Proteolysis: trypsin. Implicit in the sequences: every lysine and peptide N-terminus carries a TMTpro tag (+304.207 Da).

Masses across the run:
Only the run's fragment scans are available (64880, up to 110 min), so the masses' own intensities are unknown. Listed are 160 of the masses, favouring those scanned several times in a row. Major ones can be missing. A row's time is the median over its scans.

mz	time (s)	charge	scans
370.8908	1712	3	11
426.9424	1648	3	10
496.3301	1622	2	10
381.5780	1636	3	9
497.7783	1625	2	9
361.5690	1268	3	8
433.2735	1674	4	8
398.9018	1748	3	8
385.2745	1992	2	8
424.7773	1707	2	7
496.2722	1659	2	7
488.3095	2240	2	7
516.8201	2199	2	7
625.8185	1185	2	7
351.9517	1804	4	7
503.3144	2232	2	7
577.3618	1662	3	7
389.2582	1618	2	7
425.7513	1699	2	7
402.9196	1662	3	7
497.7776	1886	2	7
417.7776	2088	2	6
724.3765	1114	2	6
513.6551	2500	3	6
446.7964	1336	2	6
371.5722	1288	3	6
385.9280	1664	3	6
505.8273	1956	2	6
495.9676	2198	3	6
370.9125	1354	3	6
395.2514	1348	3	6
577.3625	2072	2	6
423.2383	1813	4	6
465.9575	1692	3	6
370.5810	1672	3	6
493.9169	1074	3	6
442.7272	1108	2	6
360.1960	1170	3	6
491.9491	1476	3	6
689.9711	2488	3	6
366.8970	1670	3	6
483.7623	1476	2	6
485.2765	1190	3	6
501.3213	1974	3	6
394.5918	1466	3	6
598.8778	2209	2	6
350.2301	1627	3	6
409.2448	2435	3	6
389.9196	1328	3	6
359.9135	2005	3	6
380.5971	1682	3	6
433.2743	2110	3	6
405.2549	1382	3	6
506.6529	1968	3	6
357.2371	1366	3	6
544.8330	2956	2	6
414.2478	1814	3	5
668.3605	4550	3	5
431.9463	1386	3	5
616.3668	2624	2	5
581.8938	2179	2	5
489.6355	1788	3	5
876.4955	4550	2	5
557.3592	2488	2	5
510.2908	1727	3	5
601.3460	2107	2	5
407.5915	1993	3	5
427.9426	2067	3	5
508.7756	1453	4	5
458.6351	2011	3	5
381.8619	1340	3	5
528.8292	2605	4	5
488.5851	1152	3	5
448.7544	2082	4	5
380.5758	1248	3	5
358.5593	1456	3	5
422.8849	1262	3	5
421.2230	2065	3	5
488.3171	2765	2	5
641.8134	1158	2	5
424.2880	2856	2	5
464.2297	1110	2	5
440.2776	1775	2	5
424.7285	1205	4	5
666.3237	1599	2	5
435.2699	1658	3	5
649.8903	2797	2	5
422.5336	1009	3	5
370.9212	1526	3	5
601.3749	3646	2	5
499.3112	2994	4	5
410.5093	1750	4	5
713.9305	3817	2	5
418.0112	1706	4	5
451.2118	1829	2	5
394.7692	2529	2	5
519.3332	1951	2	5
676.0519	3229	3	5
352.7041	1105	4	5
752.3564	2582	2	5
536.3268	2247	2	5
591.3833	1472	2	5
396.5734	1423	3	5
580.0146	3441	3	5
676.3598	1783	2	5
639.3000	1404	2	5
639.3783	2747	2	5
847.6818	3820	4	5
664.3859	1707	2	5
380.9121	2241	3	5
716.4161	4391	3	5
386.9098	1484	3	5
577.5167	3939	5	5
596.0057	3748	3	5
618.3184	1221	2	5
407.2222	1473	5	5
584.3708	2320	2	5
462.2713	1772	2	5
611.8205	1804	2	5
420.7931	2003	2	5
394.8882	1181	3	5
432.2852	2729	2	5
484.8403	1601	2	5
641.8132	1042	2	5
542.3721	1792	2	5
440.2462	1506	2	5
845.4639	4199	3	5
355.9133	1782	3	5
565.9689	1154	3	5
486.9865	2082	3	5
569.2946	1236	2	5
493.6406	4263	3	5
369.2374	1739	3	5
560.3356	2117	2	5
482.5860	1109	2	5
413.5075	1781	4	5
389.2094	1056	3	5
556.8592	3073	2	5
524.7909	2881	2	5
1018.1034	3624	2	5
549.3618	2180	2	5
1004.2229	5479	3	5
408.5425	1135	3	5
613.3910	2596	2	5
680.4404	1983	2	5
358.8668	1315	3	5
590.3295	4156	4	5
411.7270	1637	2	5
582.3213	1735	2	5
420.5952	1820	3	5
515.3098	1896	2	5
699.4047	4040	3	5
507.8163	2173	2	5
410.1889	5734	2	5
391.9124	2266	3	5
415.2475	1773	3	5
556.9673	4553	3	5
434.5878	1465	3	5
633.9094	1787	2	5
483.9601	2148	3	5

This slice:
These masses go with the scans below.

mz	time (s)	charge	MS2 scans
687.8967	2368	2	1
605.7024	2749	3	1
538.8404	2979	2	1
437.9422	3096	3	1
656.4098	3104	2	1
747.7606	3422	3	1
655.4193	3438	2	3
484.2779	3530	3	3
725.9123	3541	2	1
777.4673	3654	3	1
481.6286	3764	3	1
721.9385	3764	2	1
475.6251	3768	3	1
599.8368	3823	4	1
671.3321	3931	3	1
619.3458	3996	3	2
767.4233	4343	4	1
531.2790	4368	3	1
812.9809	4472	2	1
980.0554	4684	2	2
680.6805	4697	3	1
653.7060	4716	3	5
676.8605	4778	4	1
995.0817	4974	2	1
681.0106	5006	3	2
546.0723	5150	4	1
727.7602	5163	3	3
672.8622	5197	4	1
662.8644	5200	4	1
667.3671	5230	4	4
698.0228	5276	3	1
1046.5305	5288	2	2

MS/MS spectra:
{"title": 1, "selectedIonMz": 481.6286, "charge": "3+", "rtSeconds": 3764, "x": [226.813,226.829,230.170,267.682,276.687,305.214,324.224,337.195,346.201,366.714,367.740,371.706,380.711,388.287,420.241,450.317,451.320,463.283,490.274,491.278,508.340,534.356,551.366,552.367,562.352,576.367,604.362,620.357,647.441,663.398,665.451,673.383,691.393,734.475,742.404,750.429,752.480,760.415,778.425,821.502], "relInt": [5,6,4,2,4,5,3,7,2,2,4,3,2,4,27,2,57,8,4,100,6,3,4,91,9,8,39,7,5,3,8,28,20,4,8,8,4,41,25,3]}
Peptide: DALSSLTK
Match probability: 0.99
Other contenders: none
Peaks accounted for: 451.320 (y1); 552.367 (y2); 276.687 (y2(2+)); 665.451 (y3); 752.480 (y4); 420.241 (b1); 491.278 (b2); 604.362 (b3); 691.393 (b4); 778.425 (b5); 534.356 (y2-H2O); 267.682 (y2-H2O(2+)); 647.441 (y3-H2O); 324.224 (y3-H2O(2+)); 734.475 (y4-H2O); 367.740 (y4-H2O(2+)); 821.502 (y5-H2O); 673.383 (b4-H2O); 760.415 (b5-H2O); 463.283 (a2); 576.367 (a3); 663.398 (a4); 750.429 (a5); 305.214 (tag ion)

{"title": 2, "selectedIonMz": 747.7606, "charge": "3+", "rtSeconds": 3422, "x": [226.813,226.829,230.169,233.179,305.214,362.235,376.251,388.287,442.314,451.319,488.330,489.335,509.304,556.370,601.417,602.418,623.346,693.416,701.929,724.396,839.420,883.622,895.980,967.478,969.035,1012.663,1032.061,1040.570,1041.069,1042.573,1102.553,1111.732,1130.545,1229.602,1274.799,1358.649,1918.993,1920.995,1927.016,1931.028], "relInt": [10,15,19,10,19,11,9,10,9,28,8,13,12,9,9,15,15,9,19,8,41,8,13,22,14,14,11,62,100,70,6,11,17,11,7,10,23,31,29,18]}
Peptide: GFNTDQYVEKK
Match probability: 0.99
Other contenders: none
Peaks accounted for: 451.319 (y1); 883.622 (y2); 442.314 (y2(2+)); 1012.663 (y3); 1111.732 (y4); 556.370 (y4(2+)); 1274.799 (y5); 701.929 (y6(2+)); 362.235 (b1); 509.304 (b2); 623.346 (b3); 724.396 (b4); 839.420 (b5); 967.478 (b6); 1130.545 (b7); 1229.602 (b8); 1358.649 (b9); 895.980 (b10(2+)); 693.416 (y6-NH3(2+)); 1102.553 (a7); 305.214 (tag ion)

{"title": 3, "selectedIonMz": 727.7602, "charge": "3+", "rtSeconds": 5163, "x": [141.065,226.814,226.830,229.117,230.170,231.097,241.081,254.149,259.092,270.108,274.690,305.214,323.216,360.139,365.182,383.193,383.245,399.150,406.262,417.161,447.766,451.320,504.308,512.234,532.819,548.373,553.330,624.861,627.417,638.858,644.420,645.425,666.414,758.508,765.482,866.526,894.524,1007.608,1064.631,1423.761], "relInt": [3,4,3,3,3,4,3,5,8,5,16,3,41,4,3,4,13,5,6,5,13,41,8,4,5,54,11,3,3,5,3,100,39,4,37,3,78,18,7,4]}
Peptide: TFLVEIGTEELPPK
Match probability: 0.99
Other contenders: none
Peaks accounted for: 451.320 (y1); 548.373 (y2); 274.690 (y2(2+)); 645.425 (y3); 323.216 (y3(2+)); 758.508 (y4); 406.262 (b1); 553.330 (b2); 666.414 (b3); 765.482 (b4); 894.524 (b5); 1007.608 (b6); 1064.631 (b7); 1423.761 (b10); 627.417 (y3-H2O); 866.526 (a5); 229.117 (int. VE); 231.097 (int. TE); 241.081 (int. EE-H2O); 259.092 (int. EE); 360.139 (int. TEE); 417.161 (int. GTEE); 305.214 (tag ion)

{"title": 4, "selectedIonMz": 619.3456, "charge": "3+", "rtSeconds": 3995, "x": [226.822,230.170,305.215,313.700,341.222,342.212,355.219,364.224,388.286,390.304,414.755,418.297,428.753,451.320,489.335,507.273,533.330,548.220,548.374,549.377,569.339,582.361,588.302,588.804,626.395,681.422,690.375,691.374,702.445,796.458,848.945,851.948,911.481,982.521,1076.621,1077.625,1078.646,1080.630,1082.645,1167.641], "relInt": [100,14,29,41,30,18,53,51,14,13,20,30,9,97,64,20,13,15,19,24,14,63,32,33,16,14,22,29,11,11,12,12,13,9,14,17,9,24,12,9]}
Peptide: IAHTFAN[Deamidated]DVMK
Match probability: 0.99
Other contenders: none
Peaks accounted for: 451.320 (y1); 582.361 (y2); 681.422 (y3); 341.222 (y3(2+)); 796.458 (y4); 911.481 (y5); 982.521 (y6); 418.297 (b1); 489.335 (b2); 626.395 (b3); 313.700 (b3(2+)); 364.224 (b4(2+)); 588.302 (b8(2+)); 355.219 (b4-H2O(2+)); 428.753 (b5-H2O(2+)); 390.304 (a1); 305.215 (tag ion); 588.804 (b8(2+) isotope)

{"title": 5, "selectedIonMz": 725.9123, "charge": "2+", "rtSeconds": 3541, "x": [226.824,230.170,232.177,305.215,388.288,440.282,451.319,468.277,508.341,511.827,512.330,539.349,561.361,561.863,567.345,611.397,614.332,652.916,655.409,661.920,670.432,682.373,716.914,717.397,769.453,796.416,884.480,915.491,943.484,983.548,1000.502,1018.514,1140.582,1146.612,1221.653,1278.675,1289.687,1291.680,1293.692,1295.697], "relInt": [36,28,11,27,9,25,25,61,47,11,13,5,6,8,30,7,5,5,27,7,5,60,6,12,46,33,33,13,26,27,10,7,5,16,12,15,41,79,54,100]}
Peptide: YVDNFGK
Match probability: 0.99
Other contenders: none
Peaks accounted for: 451.319 (y1); 508.341 (y2); 655.409 (y3); 769.453 (y4); 884.480 (y5); 983.548 (y6); 468.277 (b1); 567.345 (b2); 682.373 (b3); 796.416 (b4); 943.484 (b5); 1000.502 (b6); 440.282 (a1); 539.349 (a2); 915.491 (a5); 716.914 (p-H2O(2+)); 717.397 (p-NH3(2+)); 305.215 (tag ion)

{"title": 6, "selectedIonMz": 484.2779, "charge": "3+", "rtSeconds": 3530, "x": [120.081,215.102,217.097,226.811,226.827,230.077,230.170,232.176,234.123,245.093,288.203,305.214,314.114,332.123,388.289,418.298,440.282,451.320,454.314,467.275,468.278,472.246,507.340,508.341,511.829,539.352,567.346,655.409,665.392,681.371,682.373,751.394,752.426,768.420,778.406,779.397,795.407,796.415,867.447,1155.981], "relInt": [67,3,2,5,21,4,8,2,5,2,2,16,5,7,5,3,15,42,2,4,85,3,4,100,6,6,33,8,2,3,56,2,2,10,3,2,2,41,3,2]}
The same neutral mass as scan 5, in a different charge state and at about the same time. The peaks in common include scan 5's b1, b2, b3, b4, y1, y2 and y3.
Peptide: YVDNFGK
Match probability: 0.99
Other contenders: none
Peaks accounted for: 451.320 (y1); 508.341 (y2); 655.409 (y3); 468.278 (b1); 567.346 (b2); 682.373 (b3); 796.415 (b4); 752.426 (y4-NH3); 867.447 (y5-NH3); 778.406 (b4-H2O); 440.282 (a1); 539.352 (a2); 768.420 (a4); 215.102 (int. VD); 230.077 (int. DN); 120.081 (F immonium); 305.214 (tag ion)

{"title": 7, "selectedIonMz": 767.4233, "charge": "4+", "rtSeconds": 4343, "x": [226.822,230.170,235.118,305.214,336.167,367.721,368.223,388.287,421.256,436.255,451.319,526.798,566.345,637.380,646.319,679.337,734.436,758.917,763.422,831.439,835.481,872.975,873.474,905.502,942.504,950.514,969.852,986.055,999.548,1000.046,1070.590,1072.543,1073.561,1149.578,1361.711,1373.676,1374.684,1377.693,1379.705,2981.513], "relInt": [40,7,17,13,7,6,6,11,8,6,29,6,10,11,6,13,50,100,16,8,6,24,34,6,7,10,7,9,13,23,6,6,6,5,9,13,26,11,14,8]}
Peptide: MNELLDEYKPGVPHTPADK
Match probability: 0.99
Other contenders: none
Peaks accounted for: 451.319 (y1); 566.345 (y2); 637.380 (y3); 734.436 (y4); 367.721 (y4(2+)); 835.481 (y5); 436.255 (b1); 679.337 (b3); 905.502 (b5); 1149.578 (b7); 872.975 (b9(2+)); 999.548 (b12(2+)); 336.167 (int. PHT); 305.214 (tag ion); 873.474 (b9(2+) isotope); 1000.046 (b12(2+) isotope)

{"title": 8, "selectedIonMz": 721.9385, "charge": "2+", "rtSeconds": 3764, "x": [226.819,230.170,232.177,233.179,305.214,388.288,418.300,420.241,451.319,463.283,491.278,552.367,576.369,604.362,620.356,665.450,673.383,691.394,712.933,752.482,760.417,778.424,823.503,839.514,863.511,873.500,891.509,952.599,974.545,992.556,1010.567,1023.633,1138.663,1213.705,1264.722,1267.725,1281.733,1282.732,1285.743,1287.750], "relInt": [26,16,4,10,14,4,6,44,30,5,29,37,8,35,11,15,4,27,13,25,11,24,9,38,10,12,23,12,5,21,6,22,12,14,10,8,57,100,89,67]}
The same neutral mass as scan 1, in a different charge state and at about the same time. Shared peaks include that scan's b2, b3, b4, b5, y1, y2, y3 and y4.
Peptide: DALSSLTK
Match probability: 0.99
Other contenders: none
Peaks accounted for: 451.319 (y1); 552.367 (y2); 665.450 (y3); 752.482 (y4); 839.514 (y5); 952.599 (y6); 1023.633 (y7); 420.241 (b1); 491.278 (b2); 604.362 (b3); 691.394 (b4); 778.424 (b5); 891.509 (b6); 992.556 (b7); 673.383 (b4-H2O); 760.417 (b5-H2O); 873.500 (b6-H2O); 974.545 (b7-H2O); 463.283 (a2); 576.369 (a3); 863.511 (a6); 712.933 (p-H2O(2+)); 305.214 (tag ion)

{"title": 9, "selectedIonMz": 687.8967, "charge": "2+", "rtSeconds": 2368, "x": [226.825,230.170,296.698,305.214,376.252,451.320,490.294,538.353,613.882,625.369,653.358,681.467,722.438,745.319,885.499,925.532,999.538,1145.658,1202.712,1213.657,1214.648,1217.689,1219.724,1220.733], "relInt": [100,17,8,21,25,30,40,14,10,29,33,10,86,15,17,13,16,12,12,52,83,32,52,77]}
Peptide: ANYPSSK
Match probability: 0.99
Other contenders: none
Peaks accounted for: 451.320 (y1); 538.353 (y2); 722.438 (y4); 885.499 (y5); 999.538 (y6); 376.252 (b1); 490.294 (b2); 653.358 (b3); 625.369 (a3); 305.214 (tag ion)

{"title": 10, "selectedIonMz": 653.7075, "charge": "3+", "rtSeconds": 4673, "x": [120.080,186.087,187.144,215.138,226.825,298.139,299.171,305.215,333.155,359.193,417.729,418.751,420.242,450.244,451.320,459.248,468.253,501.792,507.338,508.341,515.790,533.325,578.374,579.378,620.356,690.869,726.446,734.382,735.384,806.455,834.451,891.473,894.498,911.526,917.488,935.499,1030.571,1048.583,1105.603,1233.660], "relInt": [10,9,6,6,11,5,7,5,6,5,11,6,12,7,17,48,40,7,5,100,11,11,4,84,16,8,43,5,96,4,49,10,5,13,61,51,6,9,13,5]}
Peptide: DLSDVTLGQFAGK
Match probability: 0.99
Other contenders: none
Peaks accounted for: 451.320 (y1); 508.341 (y2); 579.378 (y3); 726.446 (y4); 911.526 (y6); 420.242 (b1); 533.325 (b2); 620.356 (b3); 735.384 (b4); 834.451 (b5); 935.499 (b6); 1048.583 (b7); 1105.603 (b8); 1233.660 (b9); 894.498 (y6-NH3); 917.488 (b6-H2O); 1030.571 (b7-H2O); 806.455 (a5); 186.087 (int. GQ); 187.144 (int. TL-CO); 215.138 (int. TL); 299.171 (int. LGQ); 333.155 (int. GQF); 120.080 (F immonium); 305.215 (tag ion)

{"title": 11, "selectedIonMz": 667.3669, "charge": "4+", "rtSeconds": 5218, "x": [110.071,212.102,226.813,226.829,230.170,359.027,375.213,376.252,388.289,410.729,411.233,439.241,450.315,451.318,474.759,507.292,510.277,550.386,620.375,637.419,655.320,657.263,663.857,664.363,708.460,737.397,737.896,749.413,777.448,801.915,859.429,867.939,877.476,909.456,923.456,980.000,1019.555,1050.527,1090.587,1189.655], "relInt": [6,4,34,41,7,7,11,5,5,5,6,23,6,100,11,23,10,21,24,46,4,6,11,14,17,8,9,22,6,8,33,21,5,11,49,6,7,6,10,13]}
Peptide: AMIEAGAAAVHFEDQLASVK
Match probability: 0.99
Other contenders: none
Peaks accounted for: 451.318 (y1); 550.386 (y2); 637.419 (y3); 708.460 (y4); 376.252 (b1); 507.292 (b2); 620.375 (b3); 749.413 (b4); 877.476 (b6); 1019.555 (b8); 1090.587 (b9); 1189.655 (b10); 663.857 (b11(2+)); 737.397 (b12(2+)); 801.915 (b13(2+)); 859.429 (b14(2+)); 923.456 (b15(2+)); 980.000 (b16(2+)); 1050.527 (b18-NH3(2+)); 110.071 (H immonium); 664.363 (b11(2+) isotope); 737.896 (b12(2+) isotope)

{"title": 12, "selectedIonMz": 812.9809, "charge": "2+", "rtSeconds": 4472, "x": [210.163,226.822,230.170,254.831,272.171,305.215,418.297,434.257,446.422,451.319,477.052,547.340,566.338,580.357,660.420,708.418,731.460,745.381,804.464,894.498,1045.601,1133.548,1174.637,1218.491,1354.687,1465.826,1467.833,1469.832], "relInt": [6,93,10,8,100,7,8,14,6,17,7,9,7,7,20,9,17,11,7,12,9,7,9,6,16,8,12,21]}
Peptide: ELLAWQEK
Match probability: 0.99
Other contenders: none
Peaks accounted for: 451.319 (y1); 580.357 (y2); 708.418 (y3); 894.498 (y4); 434.257 (b1); 547.340 (b2); 660.420 (b3); 731.460 (b4); 1045.601 (b6); 1174.637 (b7); 804.464 (p-NH3(2+)); 305.215 (tag ion)

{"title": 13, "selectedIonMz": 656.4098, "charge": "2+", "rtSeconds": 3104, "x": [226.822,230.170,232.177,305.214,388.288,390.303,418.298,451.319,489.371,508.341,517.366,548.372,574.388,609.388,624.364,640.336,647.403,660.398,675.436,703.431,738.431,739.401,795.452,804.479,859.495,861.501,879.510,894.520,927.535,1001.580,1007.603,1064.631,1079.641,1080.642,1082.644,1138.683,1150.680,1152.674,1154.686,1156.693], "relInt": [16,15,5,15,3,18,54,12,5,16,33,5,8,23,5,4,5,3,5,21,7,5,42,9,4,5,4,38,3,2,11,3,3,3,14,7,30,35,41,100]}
Peptide: LVGETGK
Match probability: 0.99
Other contenders: none
Peaks accounted for: 451.319 (y1); 508.341 (y2); 609.388 (y3); 738.431 (y4); 795.452 (y5); 894.520 (y6); 418.298 (b1); 517.366 (b2); 574.388 (b3); 703.431 (b4); 804.479 (b5); 861.501 (b6); 390.303 (a1); 489.371 (a2); 675.436 (a4); 647.403 (p-H2O(2+)); 305.214 (tag ion)

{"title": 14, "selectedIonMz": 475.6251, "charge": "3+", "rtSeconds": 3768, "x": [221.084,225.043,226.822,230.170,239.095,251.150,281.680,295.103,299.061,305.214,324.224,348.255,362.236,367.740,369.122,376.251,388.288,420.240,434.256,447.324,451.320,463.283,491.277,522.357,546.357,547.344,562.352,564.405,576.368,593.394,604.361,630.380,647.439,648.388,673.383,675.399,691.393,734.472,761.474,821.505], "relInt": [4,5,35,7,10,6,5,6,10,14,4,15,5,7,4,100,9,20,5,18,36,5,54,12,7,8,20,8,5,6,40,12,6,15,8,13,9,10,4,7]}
Compared with scan 8, the neutral mass is about 18.01 Da lighter. The peaks in common include scan 8's b1, b2, b3, b4 and y1. Shifted by that mass: that scan's y3 to 647.439, y4 to 734.472, y5 to 821.505.
Peptide: DALSSLT[Dehydrated]K
Match probability: 0.80
Other contenders: DALSS[Dehydrated]LTK, probability 0.05
The fragments leave the site open.
Peaks accounted for under the best match: 451.320 (y1); 647.439 (y3); 324.224 (y3(2+)); 734.472 (y4); 367.740 (y4(2+)); 821.505 (y5); 420.240 (b1); 491.277 (b2); 604.361 (b3); 691.393 (b4); 673.383 (b4-H2O); 463.283 (a2); 576.368 (a3); 305.214 (tag ion)

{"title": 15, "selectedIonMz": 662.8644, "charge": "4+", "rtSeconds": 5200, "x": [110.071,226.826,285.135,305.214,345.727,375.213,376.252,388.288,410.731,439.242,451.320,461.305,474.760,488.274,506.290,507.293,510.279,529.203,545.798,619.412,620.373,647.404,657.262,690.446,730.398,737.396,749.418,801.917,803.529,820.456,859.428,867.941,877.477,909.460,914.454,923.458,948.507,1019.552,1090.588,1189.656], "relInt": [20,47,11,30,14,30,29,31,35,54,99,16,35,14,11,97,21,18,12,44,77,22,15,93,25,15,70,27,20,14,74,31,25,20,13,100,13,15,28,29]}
Against scan 11, this peptide measures about 18.01 Da lighter. Shared peaks include scan 11's b8, b9, b10, b12(2+), b13(2+), b14(2+), b15(2+) and y1. Shifted by that mass: that scan's y3 to 619.412, y4 to 690.446.
Peptide: AMIEAGAAAVHFEDQLAS[Dehydrated]VK
Match probability: 0.90
Other contenders: none
Peaks accounted for: 451.320 (y1); 619.412 (y3); 690.446 (y4); 345.727 (y4(2+)); 803.529 (y5); 730.398 (y10(2+)); 376.252 (b1); 507.293 (b2); 620.373 (b3); 749.418 (b4); 820.456 (b5); 877.477 (b6); 948.507 (b7); 1019.552 (b8); 1090.588 (b9); 1189.656 (b10); 737.396 (b12(2+)); 801.917 (b13(2+)); 859.428 (b14(2+)); 923.458 (b15(2+)); 914.454 (b15-H2O(2+)); 285.135 (int. HF); 529.203 (int. HFED); 110.071 (H immonium); 305.214 (tag ion)

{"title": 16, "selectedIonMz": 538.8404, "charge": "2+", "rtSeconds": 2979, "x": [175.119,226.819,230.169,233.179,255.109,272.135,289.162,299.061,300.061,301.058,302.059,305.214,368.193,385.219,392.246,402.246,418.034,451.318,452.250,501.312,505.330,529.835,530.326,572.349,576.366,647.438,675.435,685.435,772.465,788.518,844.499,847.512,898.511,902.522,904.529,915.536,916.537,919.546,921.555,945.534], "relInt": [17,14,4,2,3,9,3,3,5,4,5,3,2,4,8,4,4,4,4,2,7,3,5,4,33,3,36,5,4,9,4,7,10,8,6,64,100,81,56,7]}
Peptide: SIAVINR
Match probability: 0.99
Other contenders: none
Peaks accounted for: 175.119 (y1); 289.162 (y2); 402.246 (y3); 501.312 (y4); 572.349 (y5); 685.435 (y6); 392.246 (b1); 505.330 (b2); 576.366 (b3); 675.435 (b4); 788.518 (b5); 272.135 (y2-NH3); 385.219 (y3-NH3); 647.438 (a4); 529.835 (p-H2O(2+)); 530.326 (p-NH3(2+)); 305.214 (tag ion)

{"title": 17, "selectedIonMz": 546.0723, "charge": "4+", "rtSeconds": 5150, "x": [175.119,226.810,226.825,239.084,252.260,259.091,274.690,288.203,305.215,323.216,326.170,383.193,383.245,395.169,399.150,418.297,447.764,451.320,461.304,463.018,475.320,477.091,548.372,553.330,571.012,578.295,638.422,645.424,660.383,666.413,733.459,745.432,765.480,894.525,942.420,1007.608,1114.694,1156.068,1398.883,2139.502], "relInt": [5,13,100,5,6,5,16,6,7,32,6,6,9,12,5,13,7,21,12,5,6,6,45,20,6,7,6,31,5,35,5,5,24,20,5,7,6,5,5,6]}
The same neutral mass as scan 3, in a different charge state and at about the same time. The peaks in common include that scan's b4, b5, b6, y1, y2, y2(2+), y3 and y3(2+).
Peptide: TFLVEIGTEELPPK
Match probability: 0.99
Other contenders: none
Peaks accounted for: 451.320 (y1); 548.372 (y2); 274.690 (y2(2+)); 645.424 (y3); 323.216 (y3(2+)); 553.330 (b2); 666.413 (b3); 765.480 (b4); 894.525 (b5); 1007.608 (b6); 638.422 (a3); 259.091 (int. EE); 305.215 (tag ion)

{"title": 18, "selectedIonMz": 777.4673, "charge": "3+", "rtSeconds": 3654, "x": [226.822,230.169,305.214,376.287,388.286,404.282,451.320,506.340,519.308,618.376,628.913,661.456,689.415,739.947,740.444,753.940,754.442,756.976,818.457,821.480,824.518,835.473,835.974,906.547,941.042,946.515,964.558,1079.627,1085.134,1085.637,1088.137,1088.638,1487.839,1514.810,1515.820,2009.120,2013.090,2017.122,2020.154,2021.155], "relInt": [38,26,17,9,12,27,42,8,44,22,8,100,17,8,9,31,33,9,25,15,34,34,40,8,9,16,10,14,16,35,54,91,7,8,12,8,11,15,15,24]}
Peptide: VDVAEQQKYPLK
Match probability: 0.99
Other contenders: none
Peaks accounted for: 451.320 (y1); 661.456 (y3); 824.518 (y4); 628.913 (y5(2+)); 756.976 (y7(2+)); 906.547 (y10(2+)); 404.282 (b1); 519.308 (b2); 618.376 (b3); 689.415 (b4); 818.457 (b5); 946.515 (b6); 753.940 (b8(2+)); 835.473 (b9(2+)); 376.287 (a1); 821.480 (int. QKYP); 305.214 (tag ion); 754.442 (b8(2+) isotope); 835.974 (b9(2+) isotope)

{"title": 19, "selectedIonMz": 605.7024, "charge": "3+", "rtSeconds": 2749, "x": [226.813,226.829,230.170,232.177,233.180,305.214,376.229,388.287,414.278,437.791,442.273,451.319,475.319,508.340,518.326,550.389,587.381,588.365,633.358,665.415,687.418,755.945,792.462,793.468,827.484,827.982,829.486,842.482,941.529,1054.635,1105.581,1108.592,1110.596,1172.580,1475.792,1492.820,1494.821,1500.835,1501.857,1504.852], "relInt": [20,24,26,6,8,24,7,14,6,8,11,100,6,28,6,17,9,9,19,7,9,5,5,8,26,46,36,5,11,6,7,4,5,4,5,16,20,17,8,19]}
Peptide: HKFEDVK
Match probability: 0.99
Other contenders: none
Peaks accounted for: 451.319 (y1); 550.389 (y2); 665.415 (y3); 941.529 (y5); 687.418 (y6(2+)); 442.273 (b1); 437.791 (b2(2+)); 633.358 (b5(2+)); 414.278 (a1); 305.214 (tag ion)

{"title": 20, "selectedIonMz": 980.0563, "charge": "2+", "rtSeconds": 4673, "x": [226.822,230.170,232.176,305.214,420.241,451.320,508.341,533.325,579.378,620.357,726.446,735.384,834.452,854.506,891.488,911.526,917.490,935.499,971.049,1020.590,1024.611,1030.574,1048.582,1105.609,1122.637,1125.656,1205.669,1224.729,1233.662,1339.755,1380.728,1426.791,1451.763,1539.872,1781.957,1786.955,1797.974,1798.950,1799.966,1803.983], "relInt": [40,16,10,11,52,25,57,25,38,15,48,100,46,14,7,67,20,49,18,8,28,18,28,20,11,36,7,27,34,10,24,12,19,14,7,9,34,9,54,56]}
The same neutral mass as scan 10, in a different charge state and at about the same time. Recurring here: scan 10's b7, b8, b9, y1, y2, y3, y4 and y6.
Peptide: DLSDVTLGQFAGK
Match probability: 0.99
Other contenders: none
Peaks accounted for: 451.320 (y1); 508.341 (y2); 579.378 (y3); 726.446 (y4); 854.506 (y5); 911.526 (y6); 1024.611 (y7); 1125.656 (y8); 1224.729 (y9); 1339.755 (y10); 1426.791 (y11); 1539.872 (y12); 420.241 (b1); 533.325 (b2); 620.357 (b3); 735.384 (b4); 834.452 (b5); 935.499 (b6); 1048.582 (b7); 1105.609 (b8); 1233.662 (b9); 1380.728 (b10); 1451.763 (b11); 917.490 (b6-H2O); 1030.574 (b7-H2O); 1020.590 (a7); 1205.669 (a9); 971.049 (p-H2O(2+)); 305.214 (tag ion)

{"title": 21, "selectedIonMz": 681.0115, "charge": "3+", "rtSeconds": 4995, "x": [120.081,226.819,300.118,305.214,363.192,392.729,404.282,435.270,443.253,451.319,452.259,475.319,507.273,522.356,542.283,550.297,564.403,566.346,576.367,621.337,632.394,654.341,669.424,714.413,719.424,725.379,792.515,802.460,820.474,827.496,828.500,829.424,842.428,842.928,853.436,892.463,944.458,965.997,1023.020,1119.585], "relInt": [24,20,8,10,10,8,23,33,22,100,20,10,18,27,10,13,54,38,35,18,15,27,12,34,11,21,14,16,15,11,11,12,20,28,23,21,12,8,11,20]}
Peptide: SDFAQMLDAHAN[Deamidated]FLR
Match probability: 0.99
Other contenders: none
Peaks accounted for: 435.270 (y3); 550.297 (y4); 621.337 (y5); 829.424 (y7); 944.458 (y8); 507.273 (b2); 654.341 (b3); 725.379 (b4); 853.436 (b5); 120.081 (F immonium); 305.214 (tag ion)

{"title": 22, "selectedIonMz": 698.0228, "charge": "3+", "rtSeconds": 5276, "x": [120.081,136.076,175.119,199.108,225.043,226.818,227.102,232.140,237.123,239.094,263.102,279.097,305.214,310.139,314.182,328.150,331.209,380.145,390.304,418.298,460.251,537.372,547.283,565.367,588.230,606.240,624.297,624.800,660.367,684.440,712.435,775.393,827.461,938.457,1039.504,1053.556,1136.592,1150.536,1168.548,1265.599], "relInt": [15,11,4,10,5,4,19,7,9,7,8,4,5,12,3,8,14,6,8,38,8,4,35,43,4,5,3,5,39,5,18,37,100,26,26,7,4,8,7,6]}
Peptide: LFFDPETYDLSEVGR
Match probability: 0.99
Other contenders: none
Peaks accounted for: 175.119 (y1); 232.140 (y2); 331.209 (y3); 460.251 (y4); 547.283 (y5); 660.367 (y6); 775.393 (y7); 938.457 (y8); 1039.504 (y9); 1168.548 (y10); 1265.599 (y11); 418.298 (b1); 565.367 (b2); 712.435 (b3); 827.461 (b4); 1053.556 (b6); 314.182 (y3-NH3); 1150.536 (y10-H2O); 624.297 (y11-H2O(2+)); 1136.592 (b7-H2O); 390.304 (a1); 537.372 (a2); 684.440 (a3); 199.108 (int. PE-CO); 227.102 (int. PE); 263.102 (int. FD); 279.097 (int. YD); 310.139 (int. PET-H2O); 328.150 (int. PET); 380.145 (int. TYD); 606.240 (int. PETYD); 120.081 (F immonium); 136.076 (Y immonium); 305.214 (tag ion); 624.800 (y11-H2O(2+) isotope)

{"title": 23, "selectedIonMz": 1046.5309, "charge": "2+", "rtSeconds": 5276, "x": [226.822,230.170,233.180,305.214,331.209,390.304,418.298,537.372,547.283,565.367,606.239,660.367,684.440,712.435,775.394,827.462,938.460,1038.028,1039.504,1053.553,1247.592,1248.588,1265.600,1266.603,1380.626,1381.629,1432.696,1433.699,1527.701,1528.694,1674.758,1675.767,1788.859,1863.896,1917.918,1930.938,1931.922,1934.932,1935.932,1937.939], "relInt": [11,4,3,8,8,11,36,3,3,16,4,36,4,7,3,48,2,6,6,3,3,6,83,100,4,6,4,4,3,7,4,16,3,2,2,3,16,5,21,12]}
The same neutral mass as scan 22, in a different charge state and at about the same time. Shared peaks include that scan's b6, y3, y5, y6, y7, y8, y9 and y11.
Peptide: LFFDPETYDLSEVGR
Match probability: 0.99
Other contenders: none
Peaks accounted for: 331.209 (y3); 547.283 (y5); 660.367 (y6); 775.394 (y7); 938.460 (y8); 1039.504 (y9); 1265.600 (y11); 1380.626 (y12); 1527.701 (y13); 1674.758 (y14); 418.298 (b1); 565.367 (b2); 712.435 (b3); 827.462 (b4); 1053.553 (b6); 1432.696 (b9); 1247.592 (y11-H2O); 390.304 (a1); 537.372 (a2); 684.440 (a3); 606.239 (int. PETYD); 305.214 (tag ion); 1266.603 (y11 isotope); 1381.629 (y12 isotope); 1433.699 (b9 isotope)

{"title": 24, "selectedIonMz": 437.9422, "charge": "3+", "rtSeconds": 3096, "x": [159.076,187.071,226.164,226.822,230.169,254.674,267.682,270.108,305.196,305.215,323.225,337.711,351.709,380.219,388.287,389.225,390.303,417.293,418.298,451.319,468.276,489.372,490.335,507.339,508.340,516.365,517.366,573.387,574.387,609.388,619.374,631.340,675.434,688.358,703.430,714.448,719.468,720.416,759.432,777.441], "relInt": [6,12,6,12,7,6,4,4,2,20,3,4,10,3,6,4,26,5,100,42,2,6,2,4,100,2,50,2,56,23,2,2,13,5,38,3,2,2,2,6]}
The same neutral mass as scan 13, at another charge and at about the same time. Recurring here: scan 13's b1, b2, b3, b4, y1, y2 and y3.
Peptide: LVGETGK
Match probability: 0.98
Other contenders: none
Peaks accounted for: 451.319 (y1); 226.164 (y1(2+)); 508.340 (y2); 254.674 (y2(2+)); 609.388 (y3); 305.196 (y3(2+)); 418.298 (b1); 517.366 (b2); 574.387 (b3); 703.430 (b4); 720.416 (y4-H2O); 777.441 (y5-H2O); 389.225 (y5-H2O(2+)); 390.303 (a1); 489.372 (a2); 675.434 (a4); 159.076 (int. TG); 187.071 (int. GE); 305.215 (tag ion)

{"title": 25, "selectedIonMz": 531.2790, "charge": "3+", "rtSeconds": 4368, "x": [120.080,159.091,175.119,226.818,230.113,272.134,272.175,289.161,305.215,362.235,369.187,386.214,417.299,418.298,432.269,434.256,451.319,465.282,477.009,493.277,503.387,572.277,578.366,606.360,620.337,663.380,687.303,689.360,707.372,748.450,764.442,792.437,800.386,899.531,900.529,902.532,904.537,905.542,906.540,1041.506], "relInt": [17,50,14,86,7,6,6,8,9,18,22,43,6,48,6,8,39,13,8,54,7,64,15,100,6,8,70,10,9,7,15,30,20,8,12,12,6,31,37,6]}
Peptide: GMLWIDGEPNR
Match probability: 0.99
Other contenders: none
Peaks accounted for: 175.119 (y1); 289.161 (y2); 386.214 (y3); 572.277 (y5); 687.303 (y6); 800.386 (y7); 362.235 (b1); 493.277 (b2); 606.360 (b3); 792.437 (b4); 272.134 (y2-NH3); 369.187 (y3-NH3); 465.282 (a2); 578.366 (a3); 764.442 (a4); 159.091 (W immonium); 305.215 (tag ion)

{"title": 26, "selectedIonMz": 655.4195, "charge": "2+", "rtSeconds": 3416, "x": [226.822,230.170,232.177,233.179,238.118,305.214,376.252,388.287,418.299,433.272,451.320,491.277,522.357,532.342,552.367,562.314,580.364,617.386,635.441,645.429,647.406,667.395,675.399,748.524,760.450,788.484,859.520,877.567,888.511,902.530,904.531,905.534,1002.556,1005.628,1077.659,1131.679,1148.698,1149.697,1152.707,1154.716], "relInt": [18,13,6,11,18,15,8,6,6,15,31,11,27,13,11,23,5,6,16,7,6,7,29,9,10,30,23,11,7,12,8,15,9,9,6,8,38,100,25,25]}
Peptide: AADILAK
Match probability: 0.95
Other contenders: none
Peaks accounted for: 451.320 (y1); 522.357 (y2); 635.441 (y3); 748.524 (y4); 376.252 (b1); 562.314 (b3); 675.399 (b4); 788.484 (b5); 859.520 (b6); 647.406 (a4); 305.214 (tag ion)

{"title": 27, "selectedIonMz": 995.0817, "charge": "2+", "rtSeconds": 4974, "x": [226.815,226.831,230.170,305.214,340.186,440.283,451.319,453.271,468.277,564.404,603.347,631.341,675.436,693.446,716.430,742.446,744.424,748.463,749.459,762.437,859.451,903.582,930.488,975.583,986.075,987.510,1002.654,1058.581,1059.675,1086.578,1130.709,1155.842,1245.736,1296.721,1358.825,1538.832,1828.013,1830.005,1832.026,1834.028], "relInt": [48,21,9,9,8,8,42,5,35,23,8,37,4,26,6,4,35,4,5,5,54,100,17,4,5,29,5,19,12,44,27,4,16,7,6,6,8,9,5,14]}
Peptide: YYIEAGVPVEIK
Match probability: 0.65
Other contenders: YYIEGAVPVEIK, probability 0.15; YYLNAGVPIEIK picked at isotope +1, probability 0.10
Peaks accounted for under the best match: 451.319 (y1); 564.404 (y2); 693.446 (y3); 1245.736 (y9); 1358.825 (y10); 468.277 (b1); 631.341 (b2); 744.424 (b3); 1296.721 (b9); 1538.832 (b11); 675.436 (y3-H2O); 440.283 (a1); 603.347 (a2); 716.430 (a3); 986.075 (p-H2O(2+)); 305.214 (tag ion)

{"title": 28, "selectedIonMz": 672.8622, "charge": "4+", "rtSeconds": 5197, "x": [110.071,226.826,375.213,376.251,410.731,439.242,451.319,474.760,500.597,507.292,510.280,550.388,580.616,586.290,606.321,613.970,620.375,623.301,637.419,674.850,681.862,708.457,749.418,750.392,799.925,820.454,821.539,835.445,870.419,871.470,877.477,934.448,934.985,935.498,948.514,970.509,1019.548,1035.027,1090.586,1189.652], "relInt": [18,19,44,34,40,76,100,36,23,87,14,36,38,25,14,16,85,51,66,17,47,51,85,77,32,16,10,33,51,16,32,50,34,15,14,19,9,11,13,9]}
Compared with scan 11, the neutral mass is about 21.98 Da heavier. Shared peaks include scan 11's b6, b8, b9, b10, y1, y2, y3 and y4. Moved by the same mass, divided by the ion's charge: that scan's b14(2+) to 870.419, b15(2+) to 934.448.
Peptide: AMIEAGAAAVHFEDQLASVK and a sodium ion in place of a proton (+21.982 Da), position not fixed by the fragments
Match probability: 0.90
Other contenders: none
Peaks accounted for: 451.319 (y1); 550.388 (y2); 637.419 (y3); 708.457 (y4); 821.539 (y5); 681.862 (y9(2+)); 750.392 (y10(2+)); 500.597 (y10(3+)); 799.925 (y11(2+)); 835.445 (y12(2+)); 934.985 (y15(2+)); 970.509 (y16(2+)); 1035.027 (y17(2+)); 376.251 (b1); 507.292 (b2); 620.375 (b3); 749.418 (b4); 820.454 (b5); 877.477 (b6); 948.514 (b7); 1019.548 (b8); 1090.586 (b9); 1189.652 (b10); 870.419 (b14(2+)); 934.448 (b15(2+)); 110.071 (H immonium)

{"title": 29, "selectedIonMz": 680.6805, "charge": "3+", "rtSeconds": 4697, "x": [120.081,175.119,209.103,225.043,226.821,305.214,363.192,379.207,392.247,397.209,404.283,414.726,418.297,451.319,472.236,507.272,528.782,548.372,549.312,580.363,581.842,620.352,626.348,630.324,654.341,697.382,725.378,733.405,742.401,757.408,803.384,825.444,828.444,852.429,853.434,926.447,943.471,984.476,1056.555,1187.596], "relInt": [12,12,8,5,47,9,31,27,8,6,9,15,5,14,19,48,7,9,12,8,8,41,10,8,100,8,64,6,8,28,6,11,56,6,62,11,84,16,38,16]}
Relative to scan 21, this peptide measures about 0.99 Da lighter. Recurring here: scan 21's b2, b3, b4 and b5. Shifted by that mass: scan 21's y4 to 549.312, y5 to 620.352, y7 to 828.444, y8 to 943.471.
Peptide: SDFAQMLDAHANFLR
Match probability: 0.99
Other contenders: none
Peaks accounted for: 175.119 (y1); 549.312 (y4); 620.352 (y5); 757.408 (y6); 379.207 (y6(2+)); 828.444 (y7); 414.726 (y7(2+)); 943.471 (y8); 472.236 (y8(2+)); 1056.555 (y9); 528.782 (y9(2+)); 1187.596 (y10); 392.247 (b1); 507.272 (b2); 654.341 (b3); 725.378 (b4); 853.434 (b5); 984.476 (b6); 803.384 (b12(2+)); 926.447 (y8-NH3); 626.348 (a3); 697.382 (a4); 825.444 (a5); 209.103 (int. AH); 120.081 (F immonium); 305.214 (tag ion)

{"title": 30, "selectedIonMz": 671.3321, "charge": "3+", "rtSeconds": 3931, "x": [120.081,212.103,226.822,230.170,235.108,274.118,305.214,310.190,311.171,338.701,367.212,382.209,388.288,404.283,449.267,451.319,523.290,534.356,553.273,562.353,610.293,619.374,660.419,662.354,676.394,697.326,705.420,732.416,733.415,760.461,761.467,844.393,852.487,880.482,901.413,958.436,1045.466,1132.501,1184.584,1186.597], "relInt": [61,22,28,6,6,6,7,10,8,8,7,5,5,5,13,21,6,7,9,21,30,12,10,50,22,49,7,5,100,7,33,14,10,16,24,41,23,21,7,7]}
Peptide: GSLGGGFSSGGFSGGSFSR
Match probability: 0.99
Other contenders: none
Peaks accounted for: 553.273 (y5); 610.293 (y6); 697.326 (y7); 844.393 (y8); 901.413 (y9); 958.436 (y10); 1045.466 (y11); 1132.501 (y12); 449.267 (b2); 562.353 (b3); 619.374 (b4); 676.394 (b5); 733.415 (b6); 880.482 (b7); 534.356 (a3); 705.420 (a6); 852.487 (a7); 235.108 (int. FS); 120.081 (F immonium); 305.214 (tag ion)

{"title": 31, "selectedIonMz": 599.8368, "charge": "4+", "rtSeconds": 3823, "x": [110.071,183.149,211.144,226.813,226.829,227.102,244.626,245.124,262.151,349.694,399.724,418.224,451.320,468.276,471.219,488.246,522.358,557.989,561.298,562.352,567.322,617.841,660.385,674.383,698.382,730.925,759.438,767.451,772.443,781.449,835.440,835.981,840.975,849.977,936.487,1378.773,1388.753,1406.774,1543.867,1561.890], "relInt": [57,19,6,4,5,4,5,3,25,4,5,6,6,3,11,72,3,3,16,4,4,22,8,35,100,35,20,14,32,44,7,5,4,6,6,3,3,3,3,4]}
Peptide: YSSRPPEILLTHPLPESR
Match probability: 0.99
Other contenders: none
Peaks accounted for: 262.151 (y2); 488.246 (y4); 244.626 (y4(2+)); 698.382 (y6); 349.694 (y6(2+)); 835.440 (y7); 418.224 (y7(2+)); 936.487 (y8); 468.276 (b1); 399.724 (b4(2+)); 561.298 (b7(2+)); 617.841 (b8(2+)); 674.383 (b9(2+)); 730.925 (b10(2+)); 1561.890 (b11); 781.449 (b11(2+)); 849.977 (b12(2+)); 245.124 (y2-NH3); 471.219 (y4-NH3); 1543.867 (b11-H2O); 772.443 (b11-H2O(2+)); 840.975 (b12-H2O(2+)); 183.149 (int. PL-CO); 211.144 (int. PL); 227.102 (int. PE); 110.071 (H immonium)

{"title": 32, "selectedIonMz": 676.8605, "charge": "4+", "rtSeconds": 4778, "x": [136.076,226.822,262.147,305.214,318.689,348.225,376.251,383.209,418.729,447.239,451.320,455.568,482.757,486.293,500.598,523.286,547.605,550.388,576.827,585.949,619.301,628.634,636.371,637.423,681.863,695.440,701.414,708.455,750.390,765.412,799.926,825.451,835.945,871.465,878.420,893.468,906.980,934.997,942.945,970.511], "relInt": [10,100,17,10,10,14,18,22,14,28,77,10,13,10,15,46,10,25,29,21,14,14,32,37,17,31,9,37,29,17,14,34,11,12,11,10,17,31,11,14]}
Against scan 28, the neutral mass is about 15.99 Da heavier. Shared peaks include that scan's y3, y4, y9(2+), y10(2+), y10(3+), y11(2+), y15(2+) and y16(2+). Shifted by that mass, divided by the ion's charge: that scan's b2 to 523.286, b3 to 636.371, b4 to 765.412, b6 to 893.468, b14(2+) to 878.420.
Peptide: AM[Oxidation]IEAGAAAVHFEDQLASVK, carrying a sodium ion in place of a proton (+21.982 Da) at an undetermined site
Match probability: 0.90
Other contenders: none
Peaks accounted for: 451.320 (y1); 550.388 (y2); 637.423 (y3); 708.455 (y4); 681.863 (y9(2+)); 750.390 (y10(2+)); 500.598 (y10(3+)); 799.926 (y11(2+)); 934.997 (y15(2+)); 970.511 (y16(2+)); 376.251 (b1); 523.286 (b2); 636.371 (b3); 765.412 (b4); 893.468 (b6); 878.420 (b14(2+)); 701.414 (b4-CH4SO); 305.214 (tag ion)

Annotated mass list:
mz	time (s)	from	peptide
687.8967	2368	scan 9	ANYPSSK
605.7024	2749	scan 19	HKFEDVK
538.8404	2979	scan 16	SIAVINR
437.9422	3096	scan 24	LVGETGK
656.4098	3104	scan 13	LVGETGK
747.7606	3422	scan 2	GFNTDQYVEKK
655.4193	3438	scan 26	AADILAK
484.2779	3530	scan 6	YVDNFGK
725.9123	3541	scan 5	YVDNFGK
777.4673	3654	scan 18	VDVAEQQKYPLK
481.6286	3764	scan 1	DALSSLTK
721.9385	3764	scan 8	DALSSLTK
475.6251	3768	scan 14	DALSSLT[Dehydrated]K (site uncertain)
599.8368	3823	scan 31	YSSRPPEILLTHPLPESR
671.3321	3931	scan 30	GSLGGGFSSGGFSGGSFSR
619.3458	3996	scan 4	IAHTFAN[Deamidated]DVMK
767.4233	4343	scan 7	MNELLDEYKPGVPHTPADK
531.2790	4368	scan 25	GMLWIDGEPNR
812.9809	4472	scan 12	ELLAWQEK
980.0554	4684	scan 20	DLSDVTLGQFAGK
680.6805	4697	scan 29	SDFAQMLDAHANFLR
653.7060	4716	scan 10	DLSDVTLGQFAGK
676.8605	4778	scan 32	AM[Oxidation]IEAGAAAVHFEDQLASVK with a sodium ion in place of a proton (+21.982 Da); the site is not settled
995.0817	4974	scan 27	YYIEAGVPVEIK (uncertain)
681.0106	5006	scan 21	SDFAQMLDAHAN[Deamidated]FLR
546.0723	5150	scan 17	TFLVEIGTEELPPK
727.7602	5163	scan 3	TFLVEIGTEELPPK
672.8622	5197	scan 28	AMIEAGAAAVHFEDQLASVK and a sodium ion in place of a proton (+21.982 Da), position not fixed by the fragments
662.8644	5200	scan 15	AMIEAGAAAVHFEDQLAS[Dehydrated]VK
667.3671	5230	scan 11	AMIEAGAAAVHFEDQLASVK
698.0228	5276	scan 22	LFFDPETYDLSEVGR
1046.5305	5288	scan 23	LFFDPETYDLSEVGR